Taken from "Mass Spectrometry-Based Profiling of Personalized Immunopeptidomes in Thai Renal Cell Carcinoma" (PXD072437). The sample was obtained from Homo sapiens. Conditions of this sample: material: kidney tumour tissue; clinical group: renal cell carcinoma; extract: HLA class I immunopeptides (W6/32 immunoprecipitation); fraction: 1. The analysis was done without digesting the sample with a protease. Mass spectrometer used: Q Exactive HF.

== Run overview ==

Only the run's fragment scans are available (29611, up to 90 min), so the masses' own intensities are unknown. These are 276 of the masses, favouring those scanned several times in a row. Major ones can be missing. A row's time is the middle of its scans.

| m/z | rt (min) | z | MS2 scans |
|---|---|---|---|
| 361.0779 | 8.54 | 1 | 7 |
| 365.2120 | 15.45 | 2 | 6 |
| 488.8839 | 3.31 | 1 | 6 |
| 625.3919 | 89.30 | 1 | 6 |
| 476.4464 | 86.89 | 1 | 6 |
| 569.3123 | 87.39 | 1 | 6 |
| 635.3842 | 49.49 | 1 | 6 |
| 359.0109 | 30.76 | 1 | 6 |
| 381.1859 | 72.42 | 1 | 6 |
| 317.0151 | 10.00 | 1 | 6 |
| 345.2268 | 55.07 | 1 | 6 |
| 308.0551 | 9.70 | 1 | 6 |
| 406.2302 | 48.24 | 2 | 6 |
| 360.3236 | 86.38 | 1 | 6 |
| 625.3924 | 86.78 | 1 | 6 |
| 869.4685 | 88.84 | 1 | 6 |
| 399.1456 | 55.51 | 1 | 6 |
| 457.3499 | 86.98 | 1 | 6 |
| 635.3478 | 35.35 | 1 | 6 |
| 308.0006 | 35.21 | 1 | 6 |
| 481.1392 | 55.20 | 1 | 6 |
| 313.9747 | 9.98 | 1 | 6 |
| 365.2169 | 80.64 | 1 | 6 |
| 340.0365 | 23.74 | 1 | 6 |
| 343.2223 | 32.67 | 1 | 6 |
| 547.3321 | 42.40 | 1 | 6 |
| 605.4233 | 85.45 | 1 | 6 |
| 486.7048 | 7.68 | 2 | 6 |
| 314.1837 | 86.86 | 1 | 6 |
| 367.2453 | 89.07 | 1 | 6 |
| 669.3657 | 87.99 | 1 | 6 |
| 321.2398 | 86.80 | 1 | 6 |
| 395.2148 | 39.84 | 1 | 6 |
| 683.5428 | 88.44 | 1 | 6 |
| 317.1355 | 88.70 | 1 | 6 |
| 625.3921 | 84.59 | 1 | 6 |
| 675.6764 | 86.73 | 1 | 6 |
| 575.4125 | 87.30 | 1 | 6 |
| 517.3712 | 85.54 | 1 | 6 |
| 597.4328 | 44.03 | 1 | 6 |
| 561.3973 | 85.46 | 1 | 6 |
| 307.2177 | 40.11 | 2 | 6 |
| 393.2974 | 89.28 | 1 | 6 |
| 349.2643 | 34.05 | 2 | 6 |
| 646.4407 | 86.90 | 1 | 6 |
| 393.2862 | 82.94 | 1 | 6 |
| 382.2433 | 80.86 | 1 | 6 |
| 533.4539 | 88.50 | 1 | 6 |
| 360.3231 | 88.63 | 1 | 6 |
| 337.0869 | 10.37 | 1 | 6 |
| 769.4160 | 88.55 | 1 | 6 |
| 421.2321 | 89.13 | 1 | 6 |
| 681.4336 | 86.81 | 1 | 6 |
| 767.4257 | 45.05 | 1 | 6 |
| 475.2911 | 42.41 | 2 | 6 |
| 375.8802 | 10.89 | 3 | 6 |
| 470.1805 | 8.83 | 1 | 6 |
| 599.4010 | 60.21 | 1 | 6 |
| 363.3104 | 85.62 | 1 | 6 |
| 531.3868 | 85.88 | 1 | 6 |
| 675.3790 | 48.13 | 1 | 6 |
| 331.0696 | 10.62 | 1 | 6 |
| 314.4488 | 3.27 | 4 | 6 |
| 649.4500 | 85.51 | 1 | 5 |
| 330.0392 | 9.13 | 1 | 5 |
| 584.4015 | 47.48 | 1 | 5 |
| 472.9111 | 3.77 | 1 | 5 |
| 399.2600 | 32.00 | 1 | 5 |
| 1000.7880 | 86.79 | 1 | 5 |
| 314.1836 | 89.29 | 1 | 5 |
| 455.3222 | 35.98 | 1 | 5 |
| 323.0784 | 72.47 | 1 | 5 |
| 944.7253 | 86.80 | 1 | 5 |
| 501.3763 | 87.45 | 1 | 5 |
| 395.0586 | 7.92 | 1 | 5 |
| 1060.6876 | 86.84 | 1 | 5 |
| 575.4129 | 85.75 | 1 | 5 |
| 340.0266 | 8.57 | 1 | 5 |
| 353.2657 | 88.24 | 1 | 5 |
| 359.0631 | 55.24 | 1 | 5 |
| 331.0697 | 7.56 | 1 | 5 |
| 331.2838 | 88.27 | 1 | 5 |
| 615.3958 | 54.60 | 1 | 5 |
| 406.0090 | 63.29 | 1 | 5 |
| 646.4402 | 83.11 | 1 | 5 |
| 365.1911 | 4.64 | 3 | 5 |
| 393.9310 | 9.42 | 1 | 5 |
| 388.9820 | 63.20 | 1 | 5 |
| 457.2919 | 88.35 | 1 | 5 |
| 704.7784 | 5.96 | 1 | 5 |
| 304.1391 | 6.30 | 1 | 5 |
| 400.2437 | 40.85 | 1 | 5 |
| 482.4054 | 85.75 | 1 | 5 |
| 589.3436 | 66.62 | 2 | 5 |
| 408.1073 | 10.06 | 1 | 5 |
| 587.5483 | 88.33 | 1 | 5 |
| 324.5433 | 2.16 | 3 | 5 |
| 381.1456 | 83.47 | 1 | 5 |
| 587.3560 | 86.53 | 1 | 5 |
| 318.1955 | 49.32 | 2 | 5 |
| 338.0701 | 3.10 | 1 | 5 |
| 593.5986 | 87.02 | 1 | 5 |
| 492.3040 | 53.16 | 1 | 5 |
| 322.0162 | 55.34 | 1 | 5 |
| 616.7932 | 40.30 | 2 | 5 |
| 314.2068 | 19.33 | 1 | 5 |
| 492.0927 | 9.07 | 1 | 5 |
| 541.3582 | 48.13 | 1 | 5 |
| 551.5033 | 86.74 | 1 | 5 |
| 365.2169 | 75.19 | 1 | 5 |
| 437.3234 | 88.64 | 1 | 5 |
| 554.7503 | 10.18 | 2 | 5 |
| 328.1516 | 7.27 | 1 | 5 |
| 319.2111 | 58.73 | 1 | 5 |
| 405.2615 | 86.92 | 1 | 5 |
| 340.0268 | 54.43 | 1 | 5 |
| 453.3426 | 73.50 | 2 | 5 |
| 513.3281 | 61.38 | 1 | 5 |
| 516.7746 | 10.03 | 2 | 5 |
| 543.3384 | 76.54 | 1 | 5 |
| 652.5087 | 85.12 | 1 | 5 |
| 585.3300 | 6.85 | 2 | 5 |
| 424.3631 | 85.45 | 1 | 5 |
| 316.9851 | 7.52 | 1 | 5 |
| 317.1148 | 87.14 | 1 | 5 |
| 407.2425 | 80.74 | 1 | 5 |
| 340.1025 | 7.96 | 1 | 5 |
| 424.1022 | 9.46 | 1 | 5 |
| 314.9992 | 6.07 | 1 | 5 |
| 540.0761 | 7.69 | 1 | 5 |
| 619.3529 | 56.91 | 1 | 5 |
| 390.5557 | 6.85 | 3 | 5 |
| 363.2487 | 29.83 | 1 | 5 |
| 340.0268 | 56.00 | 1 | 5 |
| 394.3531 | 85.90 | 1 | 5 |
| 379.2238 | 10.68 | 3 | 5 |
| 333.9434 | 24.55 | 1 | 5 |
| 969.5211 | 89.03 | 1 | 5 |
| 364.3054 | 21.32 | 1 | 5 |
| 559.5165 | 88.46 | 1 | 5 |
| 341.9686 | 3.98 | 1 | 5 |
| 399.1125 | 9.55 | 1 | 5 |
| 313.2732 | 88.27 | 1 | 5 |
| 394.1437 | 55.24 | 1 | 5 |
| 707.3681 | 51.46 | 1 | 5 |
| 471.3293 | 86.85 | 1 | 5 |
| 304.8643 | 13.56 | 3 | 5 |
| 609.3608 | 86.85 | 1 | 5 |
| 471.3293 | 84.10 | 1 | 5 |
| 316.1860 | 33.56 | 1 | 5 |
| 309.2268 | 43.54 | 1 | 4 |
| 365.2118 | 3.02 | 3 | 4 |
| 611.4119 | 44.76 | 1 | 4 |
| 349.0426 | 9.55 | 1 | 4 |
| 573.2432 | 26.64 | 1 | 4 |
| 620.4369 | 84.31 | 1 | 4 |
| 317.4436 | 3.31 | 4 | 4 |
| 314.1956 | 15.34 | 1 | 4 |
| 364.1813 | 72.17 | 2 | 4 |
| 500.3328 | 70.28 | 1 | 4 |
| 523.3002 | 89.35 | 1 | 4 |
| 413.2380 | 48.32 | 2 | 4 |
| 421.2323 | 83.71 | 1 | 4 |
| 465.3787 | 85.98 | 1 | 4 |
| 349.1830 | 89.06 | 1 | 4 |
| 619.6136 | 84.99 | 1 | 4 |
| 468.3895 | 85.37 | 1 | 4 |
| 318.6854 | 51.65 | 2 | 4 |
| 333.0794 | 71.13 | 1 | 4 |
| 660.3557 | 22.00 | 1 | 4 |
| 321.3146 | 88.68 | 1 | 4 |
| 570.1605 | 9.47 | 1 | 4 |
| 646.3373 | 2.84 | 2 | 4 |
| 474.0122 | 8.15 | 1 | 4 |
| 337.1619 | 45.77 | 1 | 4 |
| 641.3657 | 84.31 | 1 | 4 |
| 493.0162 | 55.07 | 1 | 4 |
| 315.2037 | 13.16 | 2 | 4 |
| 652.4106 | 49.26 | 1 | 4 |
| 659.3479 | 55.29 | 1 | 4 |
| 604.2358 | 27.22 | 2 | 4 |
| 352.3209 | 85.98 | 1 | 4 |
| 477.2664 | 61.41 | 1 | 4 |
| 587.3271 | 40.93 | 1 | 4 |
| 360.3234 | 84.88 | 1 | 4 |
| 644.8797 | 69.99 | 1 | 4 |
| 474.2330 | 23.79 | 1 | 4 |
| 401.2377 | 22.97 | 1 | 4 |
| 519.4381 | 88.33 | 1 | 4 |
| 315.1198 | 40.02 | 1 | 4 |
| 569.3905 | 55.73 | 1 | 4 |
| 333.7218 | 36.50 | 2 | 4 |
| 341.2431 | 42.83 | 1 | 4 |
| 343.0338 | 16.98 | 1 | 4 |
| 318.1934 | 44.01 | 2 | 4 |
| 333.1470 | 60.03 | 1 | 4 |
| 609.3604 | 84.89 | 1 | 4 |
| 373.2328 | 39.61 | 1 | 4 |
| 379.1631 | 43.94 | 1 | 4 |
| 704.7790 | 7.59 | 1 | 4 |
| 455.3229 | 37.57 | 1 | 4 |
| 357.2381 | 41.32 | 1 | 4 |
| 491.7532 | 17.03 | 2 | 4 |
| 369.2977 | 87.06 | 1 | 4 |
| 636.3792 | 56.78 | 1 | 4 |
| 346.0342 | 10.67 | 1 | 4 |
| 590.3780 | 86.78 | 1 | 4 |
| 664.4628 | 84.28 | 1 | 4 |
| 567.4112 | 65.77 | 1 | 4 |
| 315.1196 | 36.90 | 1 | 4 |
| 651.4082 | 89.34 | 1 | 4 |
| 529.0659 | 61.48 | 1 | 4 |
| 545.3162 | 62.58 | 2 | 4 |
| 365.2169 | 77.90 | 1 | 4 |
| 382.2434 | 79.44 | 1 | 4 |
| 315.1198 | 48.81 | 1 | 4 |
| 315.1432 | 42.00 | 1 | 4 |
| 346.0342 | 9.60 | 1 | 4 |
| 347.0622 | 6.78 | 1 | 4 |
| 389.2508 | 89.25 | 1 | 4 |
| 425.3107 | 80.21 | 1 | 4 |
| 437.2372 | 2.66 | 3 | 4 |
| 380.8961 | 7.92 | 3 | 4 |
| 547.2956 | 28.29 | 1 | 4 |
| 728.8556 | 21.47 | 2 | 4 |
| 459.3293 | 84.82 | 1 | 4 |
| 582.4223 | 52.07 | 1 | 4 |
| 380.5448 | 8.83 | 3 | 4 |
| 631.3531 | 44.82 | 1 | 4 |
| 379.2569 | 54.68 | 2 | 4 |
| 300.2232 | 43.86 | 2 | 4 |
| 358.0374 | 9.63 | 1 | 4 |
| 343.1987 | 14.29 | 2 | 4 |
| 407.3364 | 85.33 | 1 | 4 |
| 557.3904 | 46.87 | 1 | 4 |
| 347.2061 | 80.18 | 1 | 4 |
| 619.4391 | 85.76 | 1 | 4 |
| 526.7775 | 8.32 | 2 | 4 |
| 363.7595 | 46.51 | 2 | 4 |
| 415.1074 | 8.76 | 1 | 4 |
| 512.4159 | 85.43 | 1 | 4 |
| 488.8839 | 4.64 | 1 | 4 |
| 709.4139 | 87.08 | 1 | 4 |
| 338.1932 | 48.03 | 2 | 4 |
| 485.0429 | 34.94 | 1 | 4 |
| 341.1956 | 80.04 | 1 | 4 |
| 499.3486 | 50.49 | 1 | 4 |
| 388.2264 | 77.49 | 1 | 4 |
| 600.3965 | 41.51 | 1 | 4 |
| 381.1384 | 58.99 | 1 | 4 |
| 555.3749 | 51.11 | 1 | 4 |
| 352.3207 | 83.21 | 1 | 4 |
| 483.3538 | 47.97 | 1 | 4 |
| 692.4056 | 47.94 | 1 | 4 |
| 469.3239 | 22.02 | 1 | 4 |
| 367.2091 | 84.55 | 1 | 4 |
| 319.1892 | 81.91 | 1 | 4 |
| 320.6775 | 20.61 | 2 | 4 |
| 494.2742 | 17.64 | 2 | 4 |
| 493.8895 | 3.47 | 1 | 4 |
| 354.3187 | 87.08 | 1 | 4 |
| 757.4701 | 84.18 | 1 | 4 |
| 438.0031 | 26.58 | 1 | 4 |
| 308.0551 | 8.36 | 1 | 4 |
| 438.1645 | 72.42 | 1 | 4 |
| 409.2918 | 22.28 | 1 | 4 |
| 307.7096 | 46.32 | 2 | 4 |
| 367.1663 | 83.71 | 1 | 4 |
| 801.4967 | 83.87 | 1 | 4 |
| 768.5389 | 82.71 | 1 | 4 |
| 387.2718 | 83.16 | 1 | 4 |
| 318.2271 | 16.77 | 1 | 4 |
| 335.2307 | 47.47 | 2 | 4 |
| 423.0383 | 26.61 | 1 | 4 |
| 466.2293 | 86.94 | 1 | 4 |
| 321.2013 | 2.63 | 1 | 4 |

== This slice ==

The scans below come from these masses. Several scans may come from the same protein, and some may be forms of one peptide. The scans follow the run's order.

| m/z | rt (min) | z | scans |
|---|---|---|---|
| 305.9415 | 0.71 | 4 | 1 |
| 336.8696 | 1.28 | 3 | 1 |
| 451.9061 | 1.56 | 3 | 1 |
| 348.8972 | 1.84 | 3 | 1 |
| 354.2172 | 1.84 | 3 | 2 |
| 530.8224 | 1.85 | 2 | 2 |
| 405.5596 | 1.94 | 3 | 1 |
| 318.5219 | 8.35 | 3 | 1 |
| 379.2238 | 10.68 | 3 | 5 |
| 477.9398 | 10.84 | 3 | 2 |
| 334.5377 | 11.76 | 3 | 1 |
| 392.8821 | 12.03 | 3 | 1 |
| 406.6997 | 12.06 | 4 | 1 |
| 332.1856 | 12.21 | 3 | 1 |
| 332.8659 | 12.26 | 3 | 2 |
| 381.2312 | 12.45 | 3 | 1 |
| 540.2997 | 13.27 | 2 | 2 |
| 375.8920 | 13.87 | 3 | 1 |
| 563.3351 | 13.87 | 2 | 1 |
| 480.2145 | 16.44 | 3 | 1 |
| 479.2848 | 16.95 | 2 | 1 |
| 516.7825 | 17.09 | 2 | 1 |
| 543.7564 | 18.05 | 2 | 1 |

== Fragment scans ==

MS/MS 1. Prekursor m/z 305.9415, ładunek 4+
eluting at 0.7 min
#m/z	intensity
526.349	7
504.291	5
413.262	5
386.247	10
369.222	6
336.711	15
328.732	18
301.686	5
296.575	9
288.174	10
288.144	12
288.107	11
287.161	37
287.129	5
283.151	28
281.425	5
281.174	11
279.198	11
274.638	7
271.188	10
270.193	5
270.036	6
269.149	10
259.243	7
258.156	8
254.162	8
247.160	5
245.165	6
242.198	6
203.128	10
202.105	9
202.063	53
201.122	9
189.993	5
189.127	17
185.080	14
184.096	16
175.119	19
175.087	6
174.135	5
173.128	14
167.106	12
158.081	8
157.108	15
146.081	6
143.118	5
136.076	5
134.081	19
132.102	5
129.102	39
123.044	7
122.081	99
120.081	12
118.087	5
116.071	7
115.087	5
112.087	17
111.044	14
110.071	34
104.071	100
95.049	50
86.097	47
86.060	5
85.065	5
Ranking:
1. RRHDLLRRV [almost certain, 98%]
Identified fragments: 86.10 is imm. L/I; 110.07 is imm. H; 112.09 is imm. R-17; 118.09 is y1; 157.11 is b2(2+); 274.64 is b4-17(2+); 283.15 is b4(2+); 301.69 is precursor-17(4+); 328.73 is y5(2+); 386.25 is y6(2+); 413.26 is y3-17; 526.35 is y4-17

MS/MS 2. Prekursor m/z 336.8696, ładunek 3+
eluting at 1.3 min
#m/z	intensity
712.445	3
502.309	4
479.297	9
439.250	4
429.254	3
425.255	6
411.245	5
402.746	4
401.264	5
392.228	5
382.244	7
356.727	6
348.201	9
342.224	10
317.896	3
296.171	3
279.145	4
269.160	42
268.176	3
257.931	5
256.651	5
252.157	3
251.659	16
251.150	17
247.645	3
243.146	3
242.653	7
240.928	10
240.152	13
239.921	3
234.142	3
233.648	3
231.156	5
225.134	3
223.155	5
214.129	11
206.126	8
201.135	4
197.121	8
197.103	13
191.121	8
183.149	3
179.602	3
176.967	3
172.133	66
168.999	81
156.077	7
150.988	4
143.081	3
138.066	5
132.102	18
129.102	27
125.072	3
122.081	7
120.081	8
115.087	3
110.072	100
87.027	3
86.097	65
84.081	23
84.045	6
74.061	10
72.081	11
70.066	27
Ranking:
1. GRKSTPLHL [almost certain, 99%]
Identified fragments: 70.07 is imm. P; 74.06 is imm. T; 84.08 is imm. K-17; 86.10 is imm. L/I; 110.07 is imm. H; 132.10 is y1; 197.10 is b2-17; 206.13 is b4-18(2+); 214.13 is b2; 240.15 is y4(2+); 251.15 is y2-18; 256.65 is b5-18(2+); 269.16 is y2; 342.22 is b3; 348.20 is internal PLH; 382.24 is y3; 401.26 is a4; 411.25 is b4-18; 429.25 is b4; 439.25 is b8(2+); 479.30 is y4

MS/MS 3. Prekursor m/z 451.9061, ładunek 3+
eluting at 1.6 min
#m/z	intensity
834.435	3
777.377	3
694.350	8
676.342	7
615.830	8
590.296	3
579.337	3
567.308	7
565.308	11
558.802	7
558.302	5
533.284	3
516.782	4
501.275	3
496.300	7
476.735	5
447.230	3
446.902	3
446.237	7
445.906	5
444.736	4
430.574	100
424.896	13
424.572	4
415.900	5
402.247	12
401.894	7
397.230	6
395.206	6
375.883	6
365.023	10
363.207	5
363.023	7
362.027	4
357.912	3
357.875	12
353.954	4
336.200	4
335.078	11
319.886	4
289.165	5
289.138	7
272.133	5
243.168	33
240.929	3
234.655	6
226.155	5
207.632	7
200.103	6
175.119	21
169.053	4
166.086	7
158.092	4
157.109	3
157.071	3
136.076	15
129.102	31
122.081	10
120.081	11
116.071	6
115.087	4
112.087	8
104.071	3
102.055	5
Ranking:
1. RTRVM(+15.99)EYINR [almost certain, 99%]
Identified fragments: 102.06 is imm. E; 112.09 is imm. R-17; 136.08 is imm. Y; 157.11 is y1-18; 158.09 is y1-17; 175.12 is y1; 207.63 is b3(2+); 272.13 is y2-17; 289.17 is y2; 395.21 is b6(2+); 397.23 is b3-17; 402.25 is y3; 430.57 is precursor-64(3+); 445.91 is precursor-18(3+); 446.24 is precursor-17(3+); 476.74 is b7(2+); 496.30 is b4-17; 533.28 is b8(2+); 565.31 is y4; 590.30 is b9(2+); 676.34 is y5-18; 694.35 is y5

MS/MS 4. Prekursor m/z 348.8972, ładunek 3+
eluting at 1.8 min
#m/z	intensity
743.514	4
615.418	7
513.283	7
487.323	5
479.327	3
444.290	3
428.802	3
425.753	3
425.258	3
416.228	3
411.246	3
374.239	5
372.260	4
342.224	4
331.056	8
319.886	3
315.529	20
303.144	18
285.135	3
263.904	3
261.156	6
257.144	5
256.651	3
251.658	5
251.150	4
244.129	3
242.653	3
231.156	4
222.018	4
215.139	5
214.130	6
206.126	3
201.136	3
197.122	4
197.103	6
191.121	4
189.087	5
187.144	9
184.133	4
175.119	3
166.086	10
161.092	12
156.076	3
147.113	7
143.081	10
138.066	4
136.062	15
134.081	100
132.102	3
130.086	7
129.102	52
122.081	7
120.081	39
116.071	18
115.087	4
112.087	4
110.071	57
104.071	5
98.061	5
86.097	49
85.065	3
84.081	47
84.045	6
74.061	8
Ranking:
1. STLKKLLNK [almost certain, 99%]
Identified fragments: 74.06 is y1(2+); 84.08 is imm. K-17; 86.10 is imm. L/I; 129.10 is y1-18; 130.09 is y1-17; 147.11 is y1; 161.09 is a2; 189.09 is b2; 244.13 is y2-17; 261.16 is y2; 319.89 is y8(3+); 372.26 is y6(2+); 374.24 is y3; 428.80 is y7(2+); 479.33 is y8(2+); 487.32 is y4; 615.42 is y5; 743.51 is y6

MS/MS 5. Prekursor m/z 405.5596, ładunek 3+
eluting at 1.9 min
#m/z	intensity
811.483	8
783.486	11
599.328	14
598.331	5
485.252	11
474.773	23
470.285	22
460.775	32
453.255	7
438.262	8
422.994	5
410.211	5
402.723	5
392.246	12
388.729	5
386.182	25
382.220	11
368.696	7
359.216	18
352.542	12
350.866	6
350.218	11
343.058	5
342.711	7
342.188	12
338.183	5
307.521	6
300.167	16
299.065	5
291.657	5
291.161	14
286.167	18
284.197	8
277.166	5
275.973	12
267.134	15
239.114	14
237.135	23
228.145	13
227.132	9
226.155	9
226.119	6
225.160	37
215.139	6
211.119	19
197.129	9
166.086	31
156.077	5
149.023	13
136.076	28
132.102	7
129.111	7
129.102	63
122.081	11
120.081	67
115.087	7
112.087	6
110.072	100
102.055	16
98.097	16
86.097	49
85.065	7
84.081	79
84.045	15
Ranking:
1. ARNKEIVHTF [almost certain, 99%]
Identified fragments: 84.05 is imm. E-18; 84.08 is imm. K-17; 86.10 is imm. L/I; 102.06 is imm. E; 110.07 is imm. H; 112.09 is imm. R-17; 120.08 is imm. F; 166.09 is y1; 211.12 is b2-17; 227.13 is b4-17(2+); 228.15 is b2; 237.14 is internal VH; 239.11 is internal HT; 267.13 is y2; 291.16 is b5-18(2+); 291.66 is b5-17(2+); 300.17 is b5(2+); 338.18 is internal VHT; 342.19 is b3; 350.22 is internal IVH; 386.18 is y3-18; 453.26 is b4-17; 470.29 is b4; 474.77 is b8(2+); 485.25 is y4-18; 598.33 is y5-18; 599.33 is b5; 783.49 is a7; 811.48 is b7

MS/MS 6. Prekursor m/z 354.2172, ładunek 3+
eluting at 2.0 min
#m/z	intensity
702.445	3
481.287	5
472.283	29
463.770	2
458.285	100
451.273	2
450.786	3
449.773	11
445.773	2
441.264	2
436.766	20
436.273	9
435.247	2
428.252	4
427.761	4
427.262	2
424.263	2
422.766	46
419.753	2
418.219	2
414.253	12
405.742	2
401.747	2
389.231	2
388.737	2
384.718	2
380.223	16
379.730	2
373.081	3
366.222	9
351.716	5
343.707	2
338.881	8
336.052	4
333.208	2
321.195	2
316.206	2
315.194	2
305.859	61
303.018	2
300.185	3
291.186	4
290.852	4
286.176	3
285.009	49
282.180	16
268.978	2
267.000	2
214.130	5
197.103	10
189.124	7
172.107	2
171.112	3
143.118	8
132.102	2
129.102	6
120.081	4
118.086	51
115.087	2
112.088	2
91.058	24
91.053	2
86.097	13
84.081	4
Ranking:
1. GRFGKRGLAV [almost certain, 99%]
Identified fragments: 84.08 is imm. K-17; 86.10 is imm. L/I; 112.09 is imm. R-17; 118.09 is y1; 120.08 is imm. F; 171.11 is y2-18; 189.12 is y2; 197.10 is b2-17; 214.13 is b2; 351.72 is b6(2+); 380.22 is b7(2+); 418.22 is b4; 424.26 is y8(2+); 427.76 is b8-18(2+); 428.25 is b8-17(2+); 436.77 is b8(2+); 463.77 is b9-17(2+); 472.28 is b9(2+)

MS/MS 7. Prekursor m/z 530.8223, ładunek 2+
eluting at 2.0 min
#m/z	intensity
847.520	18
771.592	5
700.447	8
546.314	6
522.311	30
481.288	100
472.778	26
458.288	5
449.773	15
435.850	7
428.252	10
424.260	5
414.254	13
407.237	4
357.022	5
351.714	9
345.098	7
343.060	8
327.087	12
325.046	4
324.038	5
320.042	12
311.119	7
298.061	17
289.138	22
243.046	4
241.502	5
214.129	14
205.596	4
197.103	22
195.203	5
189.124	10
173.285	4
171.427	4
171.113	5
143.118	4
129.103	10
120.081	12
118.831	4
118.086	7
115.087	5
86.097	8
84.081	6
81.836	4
The same neutral mass as scan 6, at another charge and at about the same time. Shared peaks include that scan's b2, b6(2+), y1, y2 and y8(2+).
Ranking:
1. GRFGKRGLAV [almost certain, 99%]
Identified fragments: 84.08 is imm. K-17; 86.10 is imm. L/I; 118.09 is y1; 120.08 is imm. F; 171.11 is y2-18; 189.12 is y2; 197.10 is b2-17; 214.13 is b2; 351.71 is b6(2+); 424.26 is y8(2+); 428.25 is b8-17(2+); 522.31 is precursor-17(2+); 546.31 is b5; 700.45 is y7; 847.52 is y8

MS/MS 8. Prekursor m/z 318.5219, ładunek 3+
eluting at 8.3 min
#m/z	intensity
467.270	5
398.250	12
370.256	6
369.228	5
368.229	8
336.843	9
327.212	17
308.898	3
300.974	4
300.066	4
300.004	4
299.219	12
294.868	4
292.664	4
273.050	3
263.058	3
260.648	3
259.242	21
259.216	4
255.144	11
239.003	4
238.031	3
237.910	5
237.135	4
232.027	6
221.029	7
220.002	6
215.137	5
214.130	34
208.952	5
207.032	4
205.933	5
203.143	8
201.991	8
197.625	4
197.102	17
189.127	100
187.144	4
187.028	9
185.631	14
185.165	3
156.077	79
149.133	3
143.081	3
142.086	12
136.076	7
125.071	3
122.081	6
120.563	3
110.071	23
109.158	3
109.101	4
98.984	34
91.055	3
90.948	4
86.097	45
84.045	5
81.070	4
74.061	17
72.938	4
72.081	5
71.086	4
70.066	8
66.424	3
Ranking:
1. GRLASTLVH [almost certain, 99%]
Identified fragments: 72.08 is imm. V; 74.06 is imm. T; 86.10 is imm. L/I; 110.07 is imm. H; 156.08 is y1; 197.10 is b2-17; 214.13 is b2; 237.14 is y2-18; 255.14 is y2; 299.22 is a3; 327.21 is b3; 368.23 is y3; 370.26 is a4; 398.25 is b4; 467.27 is b5-18

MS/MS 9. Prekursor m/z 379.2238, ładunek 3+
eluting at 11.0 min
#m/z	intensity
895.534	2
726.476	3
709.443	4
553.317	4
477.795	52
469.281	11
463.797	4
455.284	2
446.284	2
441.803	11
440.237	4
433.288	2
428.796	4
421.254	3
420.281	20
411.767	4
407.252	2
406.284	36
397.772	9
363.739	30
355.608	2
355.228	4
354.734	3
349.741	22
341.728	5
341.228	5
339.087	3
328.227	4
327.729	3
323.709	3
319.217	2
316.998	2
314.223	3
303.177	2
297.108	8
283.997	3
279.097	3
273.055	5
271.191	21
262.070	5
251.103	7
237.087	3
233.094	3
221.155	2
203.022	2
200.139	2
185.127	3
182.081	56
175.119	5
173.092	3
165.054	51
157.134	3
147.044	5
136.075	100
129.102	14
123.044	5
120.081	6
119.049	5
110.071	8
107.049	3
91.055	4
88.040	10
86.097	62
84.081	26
Ranking:
1. RRKLTALDY [almost certain, 99%]
Identified fragments: 84.08 is imm. K-17; 86.10 is imm. L/I; 88.04 is imm. D; 136.08 is imm. Y; 157.13 is internal AL-28; 173.09 is internal TA; 182.08 is y1; 185.13 is internal AL; 221.16 is b3(2+); 279.10 is y2-18; 297.11 is y2; 319.22 is b5-18(2+); 354.73 is b6-18(2+); 355.23 is b6-17(2+); 363.74 is b6(2+); 411.77 is b7-17(2+); 420.28 is b7(2+); 469.28 is b8-17(2+); 477.80 is b8(2+); 709.44 is b6-17; 726.48 is b6

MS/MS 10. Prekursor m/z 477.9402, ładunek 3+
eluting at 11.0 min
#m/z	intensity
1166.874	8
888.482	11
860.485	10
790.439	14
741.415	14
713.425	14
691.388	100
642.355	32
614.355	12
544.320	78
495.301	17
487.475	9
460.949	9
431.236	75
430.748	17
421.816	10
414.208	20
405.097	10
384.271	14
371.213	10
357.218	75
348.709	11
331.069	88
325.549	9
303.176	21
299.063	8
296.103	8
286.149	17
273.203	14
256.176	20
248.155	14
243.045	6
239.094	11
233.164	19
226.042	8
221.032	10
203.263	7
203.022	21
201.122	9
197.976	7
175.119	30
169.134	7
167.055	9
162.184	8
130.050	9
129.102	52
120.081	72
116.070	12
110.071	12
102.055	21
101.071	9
Ranking:
1. RVKEEVFIQQR [almost certain, 99%]
Identified fragments: 101.07 is imm. Q; 102.06 is imm. E; 120.08 is b2-17(2+); 175.12 is y1; 248.16 is b4-18(2+); 256.18 is b2; 286.15 is y2-17; 303.18 is y2; 371.21 is b6(2+); 384.27 is b3; 414.21 is y3-17; 431.24 is y3; 495.30 is b4-18; 544.32 is y4; 642.36 is b5; 691.39 is y5; 713.43 is a6; 741.42 is b6; 888.48 is b7

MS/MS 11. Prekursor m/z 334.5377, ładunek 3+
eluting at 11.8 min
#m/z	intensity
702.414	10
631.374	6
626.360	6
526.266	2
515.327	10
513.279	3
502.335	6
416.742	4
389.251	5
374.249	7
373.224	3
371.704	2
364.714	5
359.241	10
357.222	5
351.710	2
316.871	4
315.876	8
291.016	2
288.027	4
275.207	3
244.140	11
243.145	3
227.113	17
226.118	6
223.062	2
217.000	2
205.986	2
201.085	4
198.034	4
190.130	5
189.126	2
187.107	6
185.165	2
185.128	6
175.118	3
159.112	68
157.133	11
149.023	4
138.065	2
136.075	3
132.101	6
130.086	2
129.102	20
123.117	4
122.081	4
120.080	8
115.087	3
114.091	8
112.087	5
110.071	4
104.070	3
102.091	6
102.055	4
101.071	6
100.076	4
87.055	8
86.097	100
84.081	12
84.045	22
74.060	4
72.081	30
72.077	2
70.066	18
Ranking:
1. SVIAELNKK [almost certain, 99%]
Identified fragments: 72.08 is imm. V; 74.06 is y1(2+); 84.05 is imm. E-18; 84.08 is imm. K-17; 86.10 is imm. L/I; 87.06 is imm. N; 102.06 is imm. E; 129.10 is y1-18; 130.09 is y1-17; 157.13 is internal IA-28; 159.11 is a2; 185.13 is internal IA; 187.11 is b2; 201.09 is internal AE; 243.15 is internal NK; 275.21 is y2; 351.71 is y6(2+); 389.25 is y3; 502.34 is y4; 631.37 is y5; 702.41 is y6

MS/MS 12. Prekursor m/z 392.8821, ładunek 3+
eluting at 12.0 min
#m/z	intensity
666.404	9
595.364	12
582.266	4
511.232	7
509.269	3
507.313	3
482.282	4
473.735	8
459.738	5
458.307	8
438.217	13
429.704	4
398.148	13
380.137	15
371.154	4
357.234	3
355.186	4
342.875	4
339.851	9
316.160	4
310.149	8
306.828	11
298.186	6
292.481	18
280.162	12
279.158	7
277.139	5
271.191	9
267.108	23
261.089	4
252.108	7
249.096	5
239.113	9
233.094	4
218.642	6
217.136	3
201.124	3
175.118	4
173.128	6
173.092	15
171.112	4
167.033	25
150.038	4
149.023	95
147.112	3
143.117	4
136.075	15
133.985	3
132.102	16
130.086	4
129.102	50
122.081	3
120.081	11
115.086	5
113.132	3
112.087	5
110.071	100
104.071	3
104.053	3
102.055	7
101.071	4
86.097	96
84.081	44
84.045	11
Ranking:
1. HEMLAHRAVL [almost certain, 99%]
Identified fragments: 84.05 is imm. E-18; 86.10 is imm. L/I; 102.06 is imm. E; 104.05 is imm. M; 110.07 is imm. H; 112.09 is imm. R-17; 132.10 is y1; 143.12 is internal AV-28; 171.11 is internal AV; 233.09 is internal EM-28; 239.11 is a2; 249.10 is b2-18; 261.09 is internal EM; 267.11 is b2; 298.19 is y5(2+); 380.14 is b3-18; 398.15 is b3; 429.70 is b7-17(2+); 438.22 is b7(2+); 458.31 is y4; 473.74 is b8(2+); 511.23 is b4; 582.27 is b5; 595.36 is y5; 666.40 is y6

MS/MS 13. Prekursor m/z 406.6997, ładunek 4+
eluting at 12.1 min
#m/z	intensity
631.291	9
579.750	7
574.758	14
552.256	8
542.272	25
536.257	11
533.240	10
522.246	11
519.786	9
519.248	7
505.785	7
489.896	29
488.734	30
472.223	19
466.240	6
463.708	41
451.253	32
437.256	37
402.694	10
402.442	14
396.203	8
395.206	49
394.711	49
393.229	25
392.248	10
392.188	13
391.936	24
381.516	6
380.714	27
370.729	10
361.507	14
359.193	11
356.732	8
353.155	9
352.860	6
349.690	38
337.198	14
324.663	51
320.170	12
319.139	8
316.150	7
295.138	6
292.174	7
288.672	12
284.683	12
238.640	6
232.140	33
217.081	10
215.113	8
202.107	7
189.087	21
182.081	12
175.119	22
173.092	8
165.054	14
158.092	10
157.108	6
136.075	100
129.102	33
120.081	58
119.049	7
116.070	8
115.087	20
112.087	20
Ranking:
1. RYRGDYDRFYGR [almost certain, 99%]
Identified fragments: 112.09 is imm. R-17; 120.08 is imm. F; 136.08 is imm. Y; 157.11 is y1-18; 158.09 is y1-17; 175.12 is y1; 215.11 is y2-17; 232.14 is y2; 238.64 is b3(2+); 292.17 is a2; 316.15 is b5-17(2+); 320.17 is b2; 324.66 is b5(2+); 349.69 is y5(2+); 361.51 is b8(3+); 395.21 is y3; 402.44 is precursor-17(4+); 402.69 is precursor-17(4+) isotope; 463.71 is b7(2+); 488.73 is y7(2+); 489.90 is y11(3+); 533.24 is b8-17(2+); 542.27 is y4; 574.76 is y9(2+); 631.29 is b5-17

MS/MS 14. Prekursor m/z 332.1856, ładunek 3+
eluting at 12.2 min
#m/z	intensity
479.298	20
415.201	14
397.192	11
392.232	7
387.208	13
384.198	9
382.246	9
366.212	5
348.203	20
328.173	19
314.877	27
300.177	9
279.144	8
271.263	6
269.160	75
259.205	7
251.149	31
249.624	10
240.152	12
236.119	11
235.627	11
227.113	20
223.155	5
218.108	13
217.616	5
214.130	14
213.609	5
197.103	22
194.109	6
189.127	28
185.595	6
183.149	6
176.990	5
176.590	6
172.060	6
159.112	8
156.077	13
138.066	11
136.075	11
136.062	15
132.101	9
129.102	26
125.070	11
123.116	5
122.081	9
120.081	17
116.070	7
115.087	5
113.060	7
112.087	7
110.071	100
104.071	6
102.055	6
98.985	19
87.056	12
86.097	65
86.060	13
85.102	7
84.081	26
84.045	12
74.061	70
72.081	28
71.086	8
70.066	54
Ranking:
1. GRNSTPLHL [almost certain, 99%]
Identified fragments: 70.07 is imm. P; 74.06 is imm. T; 86.10 is imm. L/I; 87.06 is imm. N; 110.07 is imm. H; 112.09 is imm. R-17; 132.10 is y1; 156.08 is b3-17(2+); 197.10 is b2-17; 214.13 is b2; 240.15 is y4(2+); 249.62 is b5-18(2+); 251.15 is y2-18; 269.16 is y2; 300.18 is a3; 328.17 is b3; 348.20 is internal PLH; 382.25 is y3; 387.21 is a4; 397.19 is b4-18; 415.20 is b4; 479.30 is y4

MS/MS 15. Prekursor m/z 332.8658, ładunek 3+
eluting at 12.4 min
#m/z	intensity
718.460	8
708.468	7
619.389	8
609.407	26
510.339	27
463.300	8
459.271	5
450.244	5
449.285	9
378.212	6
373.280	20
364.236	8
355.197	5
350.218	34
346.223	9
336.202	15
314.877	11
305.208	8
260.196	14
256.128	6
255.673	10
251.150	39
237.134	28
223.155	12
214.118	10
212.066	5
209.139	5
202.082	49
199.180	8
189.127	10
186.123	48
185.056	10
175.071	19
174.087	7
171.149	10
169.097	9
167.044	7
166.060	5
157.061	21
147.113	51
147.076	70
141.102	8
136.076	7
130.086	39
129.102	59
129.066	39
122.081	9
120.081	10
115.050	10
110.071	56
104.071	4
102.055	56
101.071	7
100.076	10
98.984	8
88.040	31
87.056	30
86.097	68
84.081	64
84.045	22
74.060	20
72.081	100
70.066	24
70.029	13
Ranking:
1. SSNVVHLIK [almost certain, 99%]
Identified fragments: 72.08 is imm. V; 74.06 is y1(2+); 84.08 is imm. K-17; 86.10 is imm. L/I; 87.06 is imm. N; 110.07 is imm. H; 129.10 is y1-18; 130.09 is y1-17; 147.08 is a2; 147.11 is y1; 157.06 is b2-18; 174.09 is internal SN-28; 175.07 is b2; 186.12 is internal NV-28; 202.08 is internal SN; 209.14 is internal VH-28; 214.12 is internal NV; 223.16 is internal HL-28; 237.13 is internal VH; 251.15 is internal HL; 255.67 is y4(2+); 260.20 is y2; 305.21 is y5(2+); 336.20 is internal VVH; 350.22 is internal VHL; 364.24 is internal HLI; 373.28 is y3; 449.29 is internal VVHL; 450.24 is internal NVVH; 463.30 is internal VHLI; 510.34 is y4; 609.41 is y5; 708.47 is y6

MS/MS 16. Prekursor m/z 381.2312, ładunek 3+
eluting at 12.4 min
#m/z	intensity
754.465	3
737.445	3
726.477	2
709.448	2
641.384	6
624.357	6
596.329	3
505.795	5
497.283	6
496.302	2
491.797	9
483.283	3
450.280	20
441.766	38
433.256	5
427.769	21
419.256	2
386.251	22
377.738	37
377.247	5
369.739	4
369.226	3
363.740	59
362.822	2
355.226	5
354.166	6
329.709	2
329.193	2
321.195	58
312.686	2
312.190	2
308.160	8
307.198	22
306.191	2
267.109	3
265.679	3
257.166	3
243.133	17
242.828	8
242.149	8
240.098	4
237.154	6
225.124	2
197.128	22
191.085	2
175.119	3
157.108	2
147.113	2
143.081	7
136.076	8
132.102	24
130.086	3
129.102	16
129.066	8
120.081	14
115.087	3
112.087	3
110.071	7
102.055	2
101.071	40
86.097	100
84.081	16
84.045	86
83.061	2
Ranking:
1. RRISQIQQL [almost certain, 99%]
Identified fragments: 84.05 is imm. Q-17; 86.10 is imm. L/I; 101.07 is imm. Q; 112.09 is imm. R-17; 132.10 is y1; 157.11 is b2(2+); 242.15 is y2-18; 243.13 is y2-17; 257.17 is b4(2+); 312.19 is b5-18(2+); 312.69 is b5-17(2+); 321.20 is b5(2+); 369.23 is b6-17(2+); 377.74 is b6(2+); 433.26 is b7-17(2+); 441.77 is b7(2+); 496.30 is b4-17; 497.28 is b8-17(2+); 505.80 is b8(2+); 624.36 is b5-17; 641.38 is b5; 726.48 is a6; 737.45 is b6-17; 754.47 is b6

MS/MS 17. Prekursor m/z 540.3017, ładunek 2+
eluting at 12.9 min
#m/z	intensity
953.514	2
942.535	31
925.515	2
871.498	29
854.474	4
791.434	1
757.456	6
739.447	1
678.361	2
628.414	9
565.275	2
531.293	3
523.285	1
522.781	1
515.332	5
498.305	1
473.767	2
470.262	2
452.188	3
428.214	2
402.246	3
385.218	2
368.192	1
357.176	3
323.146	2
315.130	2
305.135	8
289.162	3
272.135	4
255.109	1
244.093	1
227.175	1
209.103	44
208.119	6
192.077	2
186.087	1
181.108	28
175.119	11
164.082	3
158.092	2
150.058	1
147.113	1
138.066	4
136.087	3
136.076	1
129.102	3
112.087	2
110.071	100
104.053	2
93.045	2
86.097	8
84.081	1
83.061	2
Ranking:
1. HANELLLNR [almost certain, 99%]
Identified fragments: 86.10 is imm. L/I; 110.07 is imm. H; 112.09 is imm. R-17; 158.09 is y1-17; 175.12 is y1; 181.11 is a2; 186.09 is internal AN; 209.10 is b2; 227.18 is internal LL; 244.09 is internal NE; 272.14 is y2-17; 289.16 is y2; 305.14 is b3-18; 315.13 is internal ANE; 323.15 is b3; 357.18 is internal NEL; 385.22 is y3-17; 402.25 is y3; 428.21 is internal ANEL; 452.19 is b4; 470.26 is internal NELL; 498.31 is y4-17; 515.33 is y4; 531.29 is precursor-18(2+); 565.28 is b5; 628.41 is y5; 678.36 is b6; 739.45 is y6-18; 757.46 is y6; 791.43 is b7; 854.47 is y7-17; 871.50 is y7; 925.52 is y8-17; 942.54 is y8

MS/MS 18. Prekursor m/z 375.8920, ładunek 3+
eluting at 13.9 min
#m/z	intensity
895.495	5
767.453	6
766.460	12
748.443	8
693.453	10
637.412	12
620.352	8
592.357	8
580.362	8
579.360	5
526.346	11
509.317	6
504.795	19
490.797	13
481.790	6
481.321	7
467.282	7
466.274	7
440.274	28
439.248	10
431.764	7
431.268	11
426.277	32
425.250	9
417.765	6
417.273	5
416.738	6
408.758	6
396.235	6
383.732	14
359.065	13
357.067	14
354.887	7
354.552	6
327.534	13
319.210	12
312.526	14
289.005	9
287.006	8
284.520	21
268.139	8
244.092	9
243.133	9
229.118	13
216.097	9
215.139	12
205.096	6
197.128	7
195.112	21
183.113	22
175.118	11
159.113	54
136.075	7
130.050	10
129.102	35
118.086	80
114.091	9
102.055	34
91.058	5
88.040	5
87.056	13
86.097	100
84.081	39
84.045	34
Ranking:
1. (-17.03)-QRKLKELEV [almost certain, 99%]
Identified fragments: 84.05 is a1; 84.08 is imm. K-17; 86.10 is imm. L/I; 102.06 is imm. E; 118.09 is y1; 229.12 is y2-18; 268.14 is b2; 319.21 is b5(2+); 383.73 is b6(2+); 396.24 is b3; 431.27 is b7-18(2+); 431.76 is b7-17(2+); 440.27 is b7(2+); 481.32 is a4; 504.80 is b8(2+); 509.32 is b4; 637.41 is b5; 748.44 is b6-18; 766.46 is b6

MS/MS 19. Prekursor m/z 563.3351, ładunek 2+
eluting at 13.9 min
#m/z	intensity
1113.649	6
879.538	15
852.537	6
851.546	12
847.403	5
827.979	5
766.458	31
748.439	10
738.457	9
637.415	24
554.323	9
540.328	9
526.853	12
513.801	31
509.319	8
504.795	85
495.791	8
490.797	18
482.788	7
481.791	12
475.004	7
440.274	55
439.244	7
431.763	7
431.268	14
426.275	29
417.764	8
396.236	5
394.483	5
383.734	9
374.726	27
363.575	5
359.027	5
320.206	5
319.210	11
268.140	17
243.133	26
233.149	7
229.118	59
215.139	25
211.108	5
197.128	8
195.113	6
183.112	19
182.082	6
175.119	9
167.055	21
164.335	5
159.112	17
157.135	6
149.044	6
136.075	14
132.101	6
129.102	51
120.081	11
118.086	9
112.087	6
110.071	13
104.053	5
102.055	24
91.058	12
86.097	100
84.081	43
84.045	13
The same neutral mass as scan 18, in a different charge state and at about the same time. The peaks in common include scan 18's b4, b5, b5(2+), b6, b6(2+), b7(2+), b8(2+) and y1.
Ranking:
1. (-17.03)-QRKLKELEV [almost certain, 99%]
Identified fragments: 84.05 is a1; 84.08 is imm. K-17; 86.10 is imm. L/I; 102.06 is imm. E; 112.09 is imm. R-17; 118.09 is y1; 215.14 is internal EL-28; 229.12 is y2-18; 243.13 is internal EL; 268.14 is b2; 319.21 is b5(2+); 374.73 is b6-18(2+); 383.73 is b6(2+); 396.24 is b3; 431.27 is b7-18(2+); 431.76 is b7-17(2+); 440.27 is b7(2+); 495.79 is b8-18(2+); 504.80 is b8(2+); 509.32 is b4; 637.42 is b5; 738.46 is a6; 748.44 is b6-18; 766.46 is b6; 851.55 is a7; 879.54 is b7

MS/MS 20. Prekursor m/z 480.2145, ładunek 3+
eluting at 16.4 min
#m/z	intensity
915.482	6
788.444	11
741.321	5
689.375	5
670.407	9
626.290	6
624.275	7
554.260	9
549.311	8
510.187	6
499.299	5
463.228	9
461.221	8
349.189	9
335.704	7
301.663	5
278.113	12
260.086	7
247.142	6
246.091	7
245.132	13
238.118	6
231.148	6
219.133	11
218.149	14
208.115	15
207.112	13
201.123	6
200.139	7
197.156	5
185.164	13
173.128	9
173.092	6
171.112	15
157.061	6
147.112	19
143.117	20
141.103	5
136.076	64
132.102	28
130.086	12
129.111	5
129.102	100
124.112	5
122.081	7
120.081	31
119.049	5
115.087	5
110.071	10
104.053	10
Ranking:
1. KYFDSGDYNMAK [almost certain, 99%]
Identified fragments: 104.05 is imm. M; 120.08 is imm. F; 129.10 is y1-18; 130.09 is y1-17; 136.08 is imm. Y; 147.11 is y1; 200.14 is y2-18; 201.12 is y2-17; 218.15 is y2; 260.09 is internal DSG; 349.19 is y3; 463.23 is y4; 554.26 is b4; 626.29 is y5; 741.32 is y6

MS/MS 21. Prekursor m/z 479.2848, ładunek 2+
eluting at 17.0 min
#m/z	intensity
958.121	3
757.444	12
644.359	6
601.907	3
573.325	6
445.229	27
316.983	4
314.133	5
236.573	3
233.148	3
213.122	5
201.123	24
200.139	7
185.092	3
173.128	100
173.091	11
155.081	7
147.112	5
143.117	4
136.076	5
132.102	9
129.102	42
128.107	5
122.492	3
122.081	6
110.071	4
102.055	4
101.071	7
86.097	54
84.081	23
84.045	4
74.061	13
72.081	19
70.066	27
Ranking:
1. TVIAKPSEL [almost certain, 99%]
Identified fragments: 70.07 is imm. P; 72.08 is imm. V; 74.06 is a1; 84.05 is imm. E-18; 84.08 is imm. K-17; 86.10 is imm. L/I; 102.06 is imm. E; 132.10 is y1; 173.13 is a2; 185.09 is internal PS; 200.14 is internal AK; 201.12 is b2; 314.13 is internal PSE; 445.23 is y4; 573.33 is y5; 644.36 is y6; 757.44 is y7

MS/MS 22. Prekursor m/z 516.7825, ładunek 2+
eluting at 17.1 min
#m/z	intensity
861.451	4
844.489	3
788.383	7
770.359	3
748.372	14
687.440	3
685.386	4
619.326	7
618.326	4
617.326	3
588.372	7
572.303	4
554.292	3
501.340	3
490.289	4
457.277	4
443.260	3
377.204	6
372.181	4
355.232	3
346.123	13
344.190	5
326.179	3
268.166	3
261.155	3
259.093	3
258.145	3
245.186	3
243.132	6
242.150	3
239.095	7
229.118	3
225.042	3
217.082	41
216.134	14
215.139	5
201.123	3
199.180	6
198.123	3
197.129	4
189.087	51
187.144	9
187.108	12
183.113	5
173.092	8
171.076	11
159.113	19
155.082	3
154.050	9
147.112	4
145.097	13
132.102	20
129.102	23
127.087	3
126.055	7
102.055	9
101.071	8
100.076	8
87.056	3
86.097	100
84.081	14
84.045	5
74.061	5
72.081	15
Ranking:
1. SEEVSKQLL [almost certain, 99%]
Identified fragments: 72.08 is imm. V; 84.05 is imm. E-18; 84.08 is imm. K-17; 86.10 is imm. L/I; 101.07 is imm. Q; 102.06 is imm. E; 132.10 is y1; 159.11 is internal VS-28; 187.11 is internal VS; 189.09 is a2; 198.12 is internal SK-18; 201.12 is internal EV-28; 216.13 is internal SK; 217.08 is b2; 229.12 is internal EV; 242.15 is internal QL; 245.19 is y2; 259.09 is internal EE; 344.19 is internal SKQ; 346.12 is b3; 355.23 is y3-18; 443.26 is internal VSKQ; 457.28 is internal SKQL; 501.34 is y4; 588.37 is y5; 687.44 is y6; 788.38 is b7

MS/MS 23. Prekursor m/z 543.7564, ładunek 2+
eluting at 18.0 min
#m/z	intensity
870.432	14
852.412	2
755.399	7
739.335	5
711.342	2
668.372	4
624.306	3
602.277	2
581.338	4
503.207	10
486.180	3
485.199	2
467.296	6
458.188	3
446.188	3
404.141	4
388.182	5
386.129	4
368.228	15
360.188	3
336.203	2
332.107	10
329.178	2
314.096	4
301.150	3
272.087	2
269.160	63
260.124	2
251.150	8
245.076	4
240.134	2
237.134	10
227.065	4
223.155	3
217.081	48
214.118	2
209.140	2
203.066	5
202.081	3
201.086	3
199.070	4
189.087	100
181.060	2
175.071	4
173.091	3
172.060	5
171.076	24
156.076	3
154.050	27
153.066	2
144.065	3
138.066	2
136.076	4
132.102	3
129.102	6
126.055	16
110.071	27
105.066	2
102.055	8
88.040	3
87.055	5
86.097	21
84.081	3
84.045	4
Ranking:
1. SEDSSNVVHL [almost certain, 99%]
Identified fragments: 84.05 is imm. E-18; 86.10 is imm. L/I; 87.06 is imm. N; 88.04 is imm. D; 102.06 is imm. E; 110.07 is imm. H; 132.10 is y1; 175.07 is internal SS; 189.09 is a2; 199.07 is b2-18; 202.08 is internal SN; 203.07 is internal DS; 209.14 is internal VH-28; 214.12 is internal NV; 217.08 is b2; 227.07 is internal ED-18; 237.13 is internal VH; 245.08 is internal ED; 251.15 is y2-18; 269.16 is y2; 301.15 is internal SNV; 314.10 is b3-18; 332.11 is b3; 336.20 is internal VVH; 368.23 is y3; 388.18 is internal SSNV; 404.14 is internal DSSN; 467.30 is y4; 581.34 is y5; 668.37 is y6; 755.40 is y7; 852.41 is y8-18; 870.43 is y8

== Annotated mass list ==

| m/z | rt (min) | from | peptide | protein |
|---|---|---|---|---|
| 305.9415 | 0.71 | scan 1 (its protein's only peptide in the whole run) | RRHDLLRRV | FADD (rests on one peptide) |
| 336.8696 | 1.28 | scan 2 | GRKSTPLHL | TNKS (or a close relative) |
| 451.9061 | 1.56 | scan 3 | RTRVM(+15.99)EYINR | CLTC |
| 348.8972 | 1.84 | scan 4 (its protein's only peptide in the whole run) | STLKKLLNK | SLC44A2 (rests on one peptide) |
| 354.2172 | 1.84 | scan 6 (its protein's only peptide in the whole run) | GRFGKRGLAV | DDX19A (or a close relative) (rests on one peptide) |
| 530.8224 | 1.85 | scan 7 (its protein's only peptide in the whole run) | GRFGKRGLAV | DDX19A (or a close relative) (rests on one peptide) |
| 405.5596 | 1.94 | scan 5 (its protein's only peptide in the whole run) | ARNKEIVHTF | WDR36 (rests on one peptide) |
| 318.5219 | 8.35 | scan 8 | GRLASTLVH | CLTC |
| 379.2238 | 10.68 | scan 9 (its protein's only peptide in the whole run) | RRKLTALDY | RTRAF (rests on one peptide) |
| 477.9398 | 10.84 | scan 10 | RVKEEVFIQQR | VWF |
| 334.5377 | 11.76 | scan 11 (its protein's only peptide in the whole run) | SVIAELNKK | MCC (rests on one peptide) |
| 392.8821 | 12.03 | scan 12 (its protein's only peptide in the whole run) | HEMLAHRAVL | IVNS1ABP (rests on one peptide) |
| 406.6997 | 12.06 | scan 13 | RYRGDYDRFYGR | HNRNPUL2 |
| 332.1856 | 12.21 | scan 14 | GRNSTPLHL | TNKS |
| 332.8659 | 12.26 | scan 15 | SSNVVHLIK | ITGB2 |
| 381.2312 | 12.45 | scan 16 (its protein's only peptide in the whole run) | RRISQIQQL | AQR (rests on one peptide) |
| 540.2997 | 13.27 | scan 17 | HANELLLNR | SLC3A1 |
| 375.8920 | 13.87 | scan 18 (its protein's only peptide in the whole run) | (-17.03)-QRKLKELEV | CDC37 (rests on one peptide) |
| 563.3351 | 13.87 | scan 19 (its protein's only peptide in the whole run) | (-17.03)-QRKLKELEV | CDC37 (rests on one peptide) |
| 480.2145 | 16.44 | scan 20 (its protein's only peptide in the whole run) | KYFDSGDYNMAK | ENSA (or a close relative) (rests on one peptide) |
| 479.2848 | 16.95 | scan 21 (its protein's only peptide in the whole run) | TVIAKPSEL | ALDH8A1 (rests on one peptide) |
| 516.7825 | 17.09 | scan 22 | SEEVSKQLL | AKAP12 |
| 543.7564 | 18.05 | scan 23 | SEDSSNVVHL | ITGB2 |

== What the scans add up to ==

- Scans 2 and 14: 2 peptides of Poly [ADP-ribose] polymerase tankyrase-1 (TNKS, O95271). These scans cover residues 367-375 and 835-843 of its 1327 residues. 1 of the peptides could also come from a close relative.
- Scans 3 and 8: 2 peptides of Clathrin heavy chain 1 (CLTC, Q00610). These scans cover residues 1037-1046 and 1225-1233 of its 1675 residues.
- Scans 15 and 23: 2 peptides of Integrin beta-2 (ITGB2, P05107). These scans cover residues 346-357 of its 769 residues.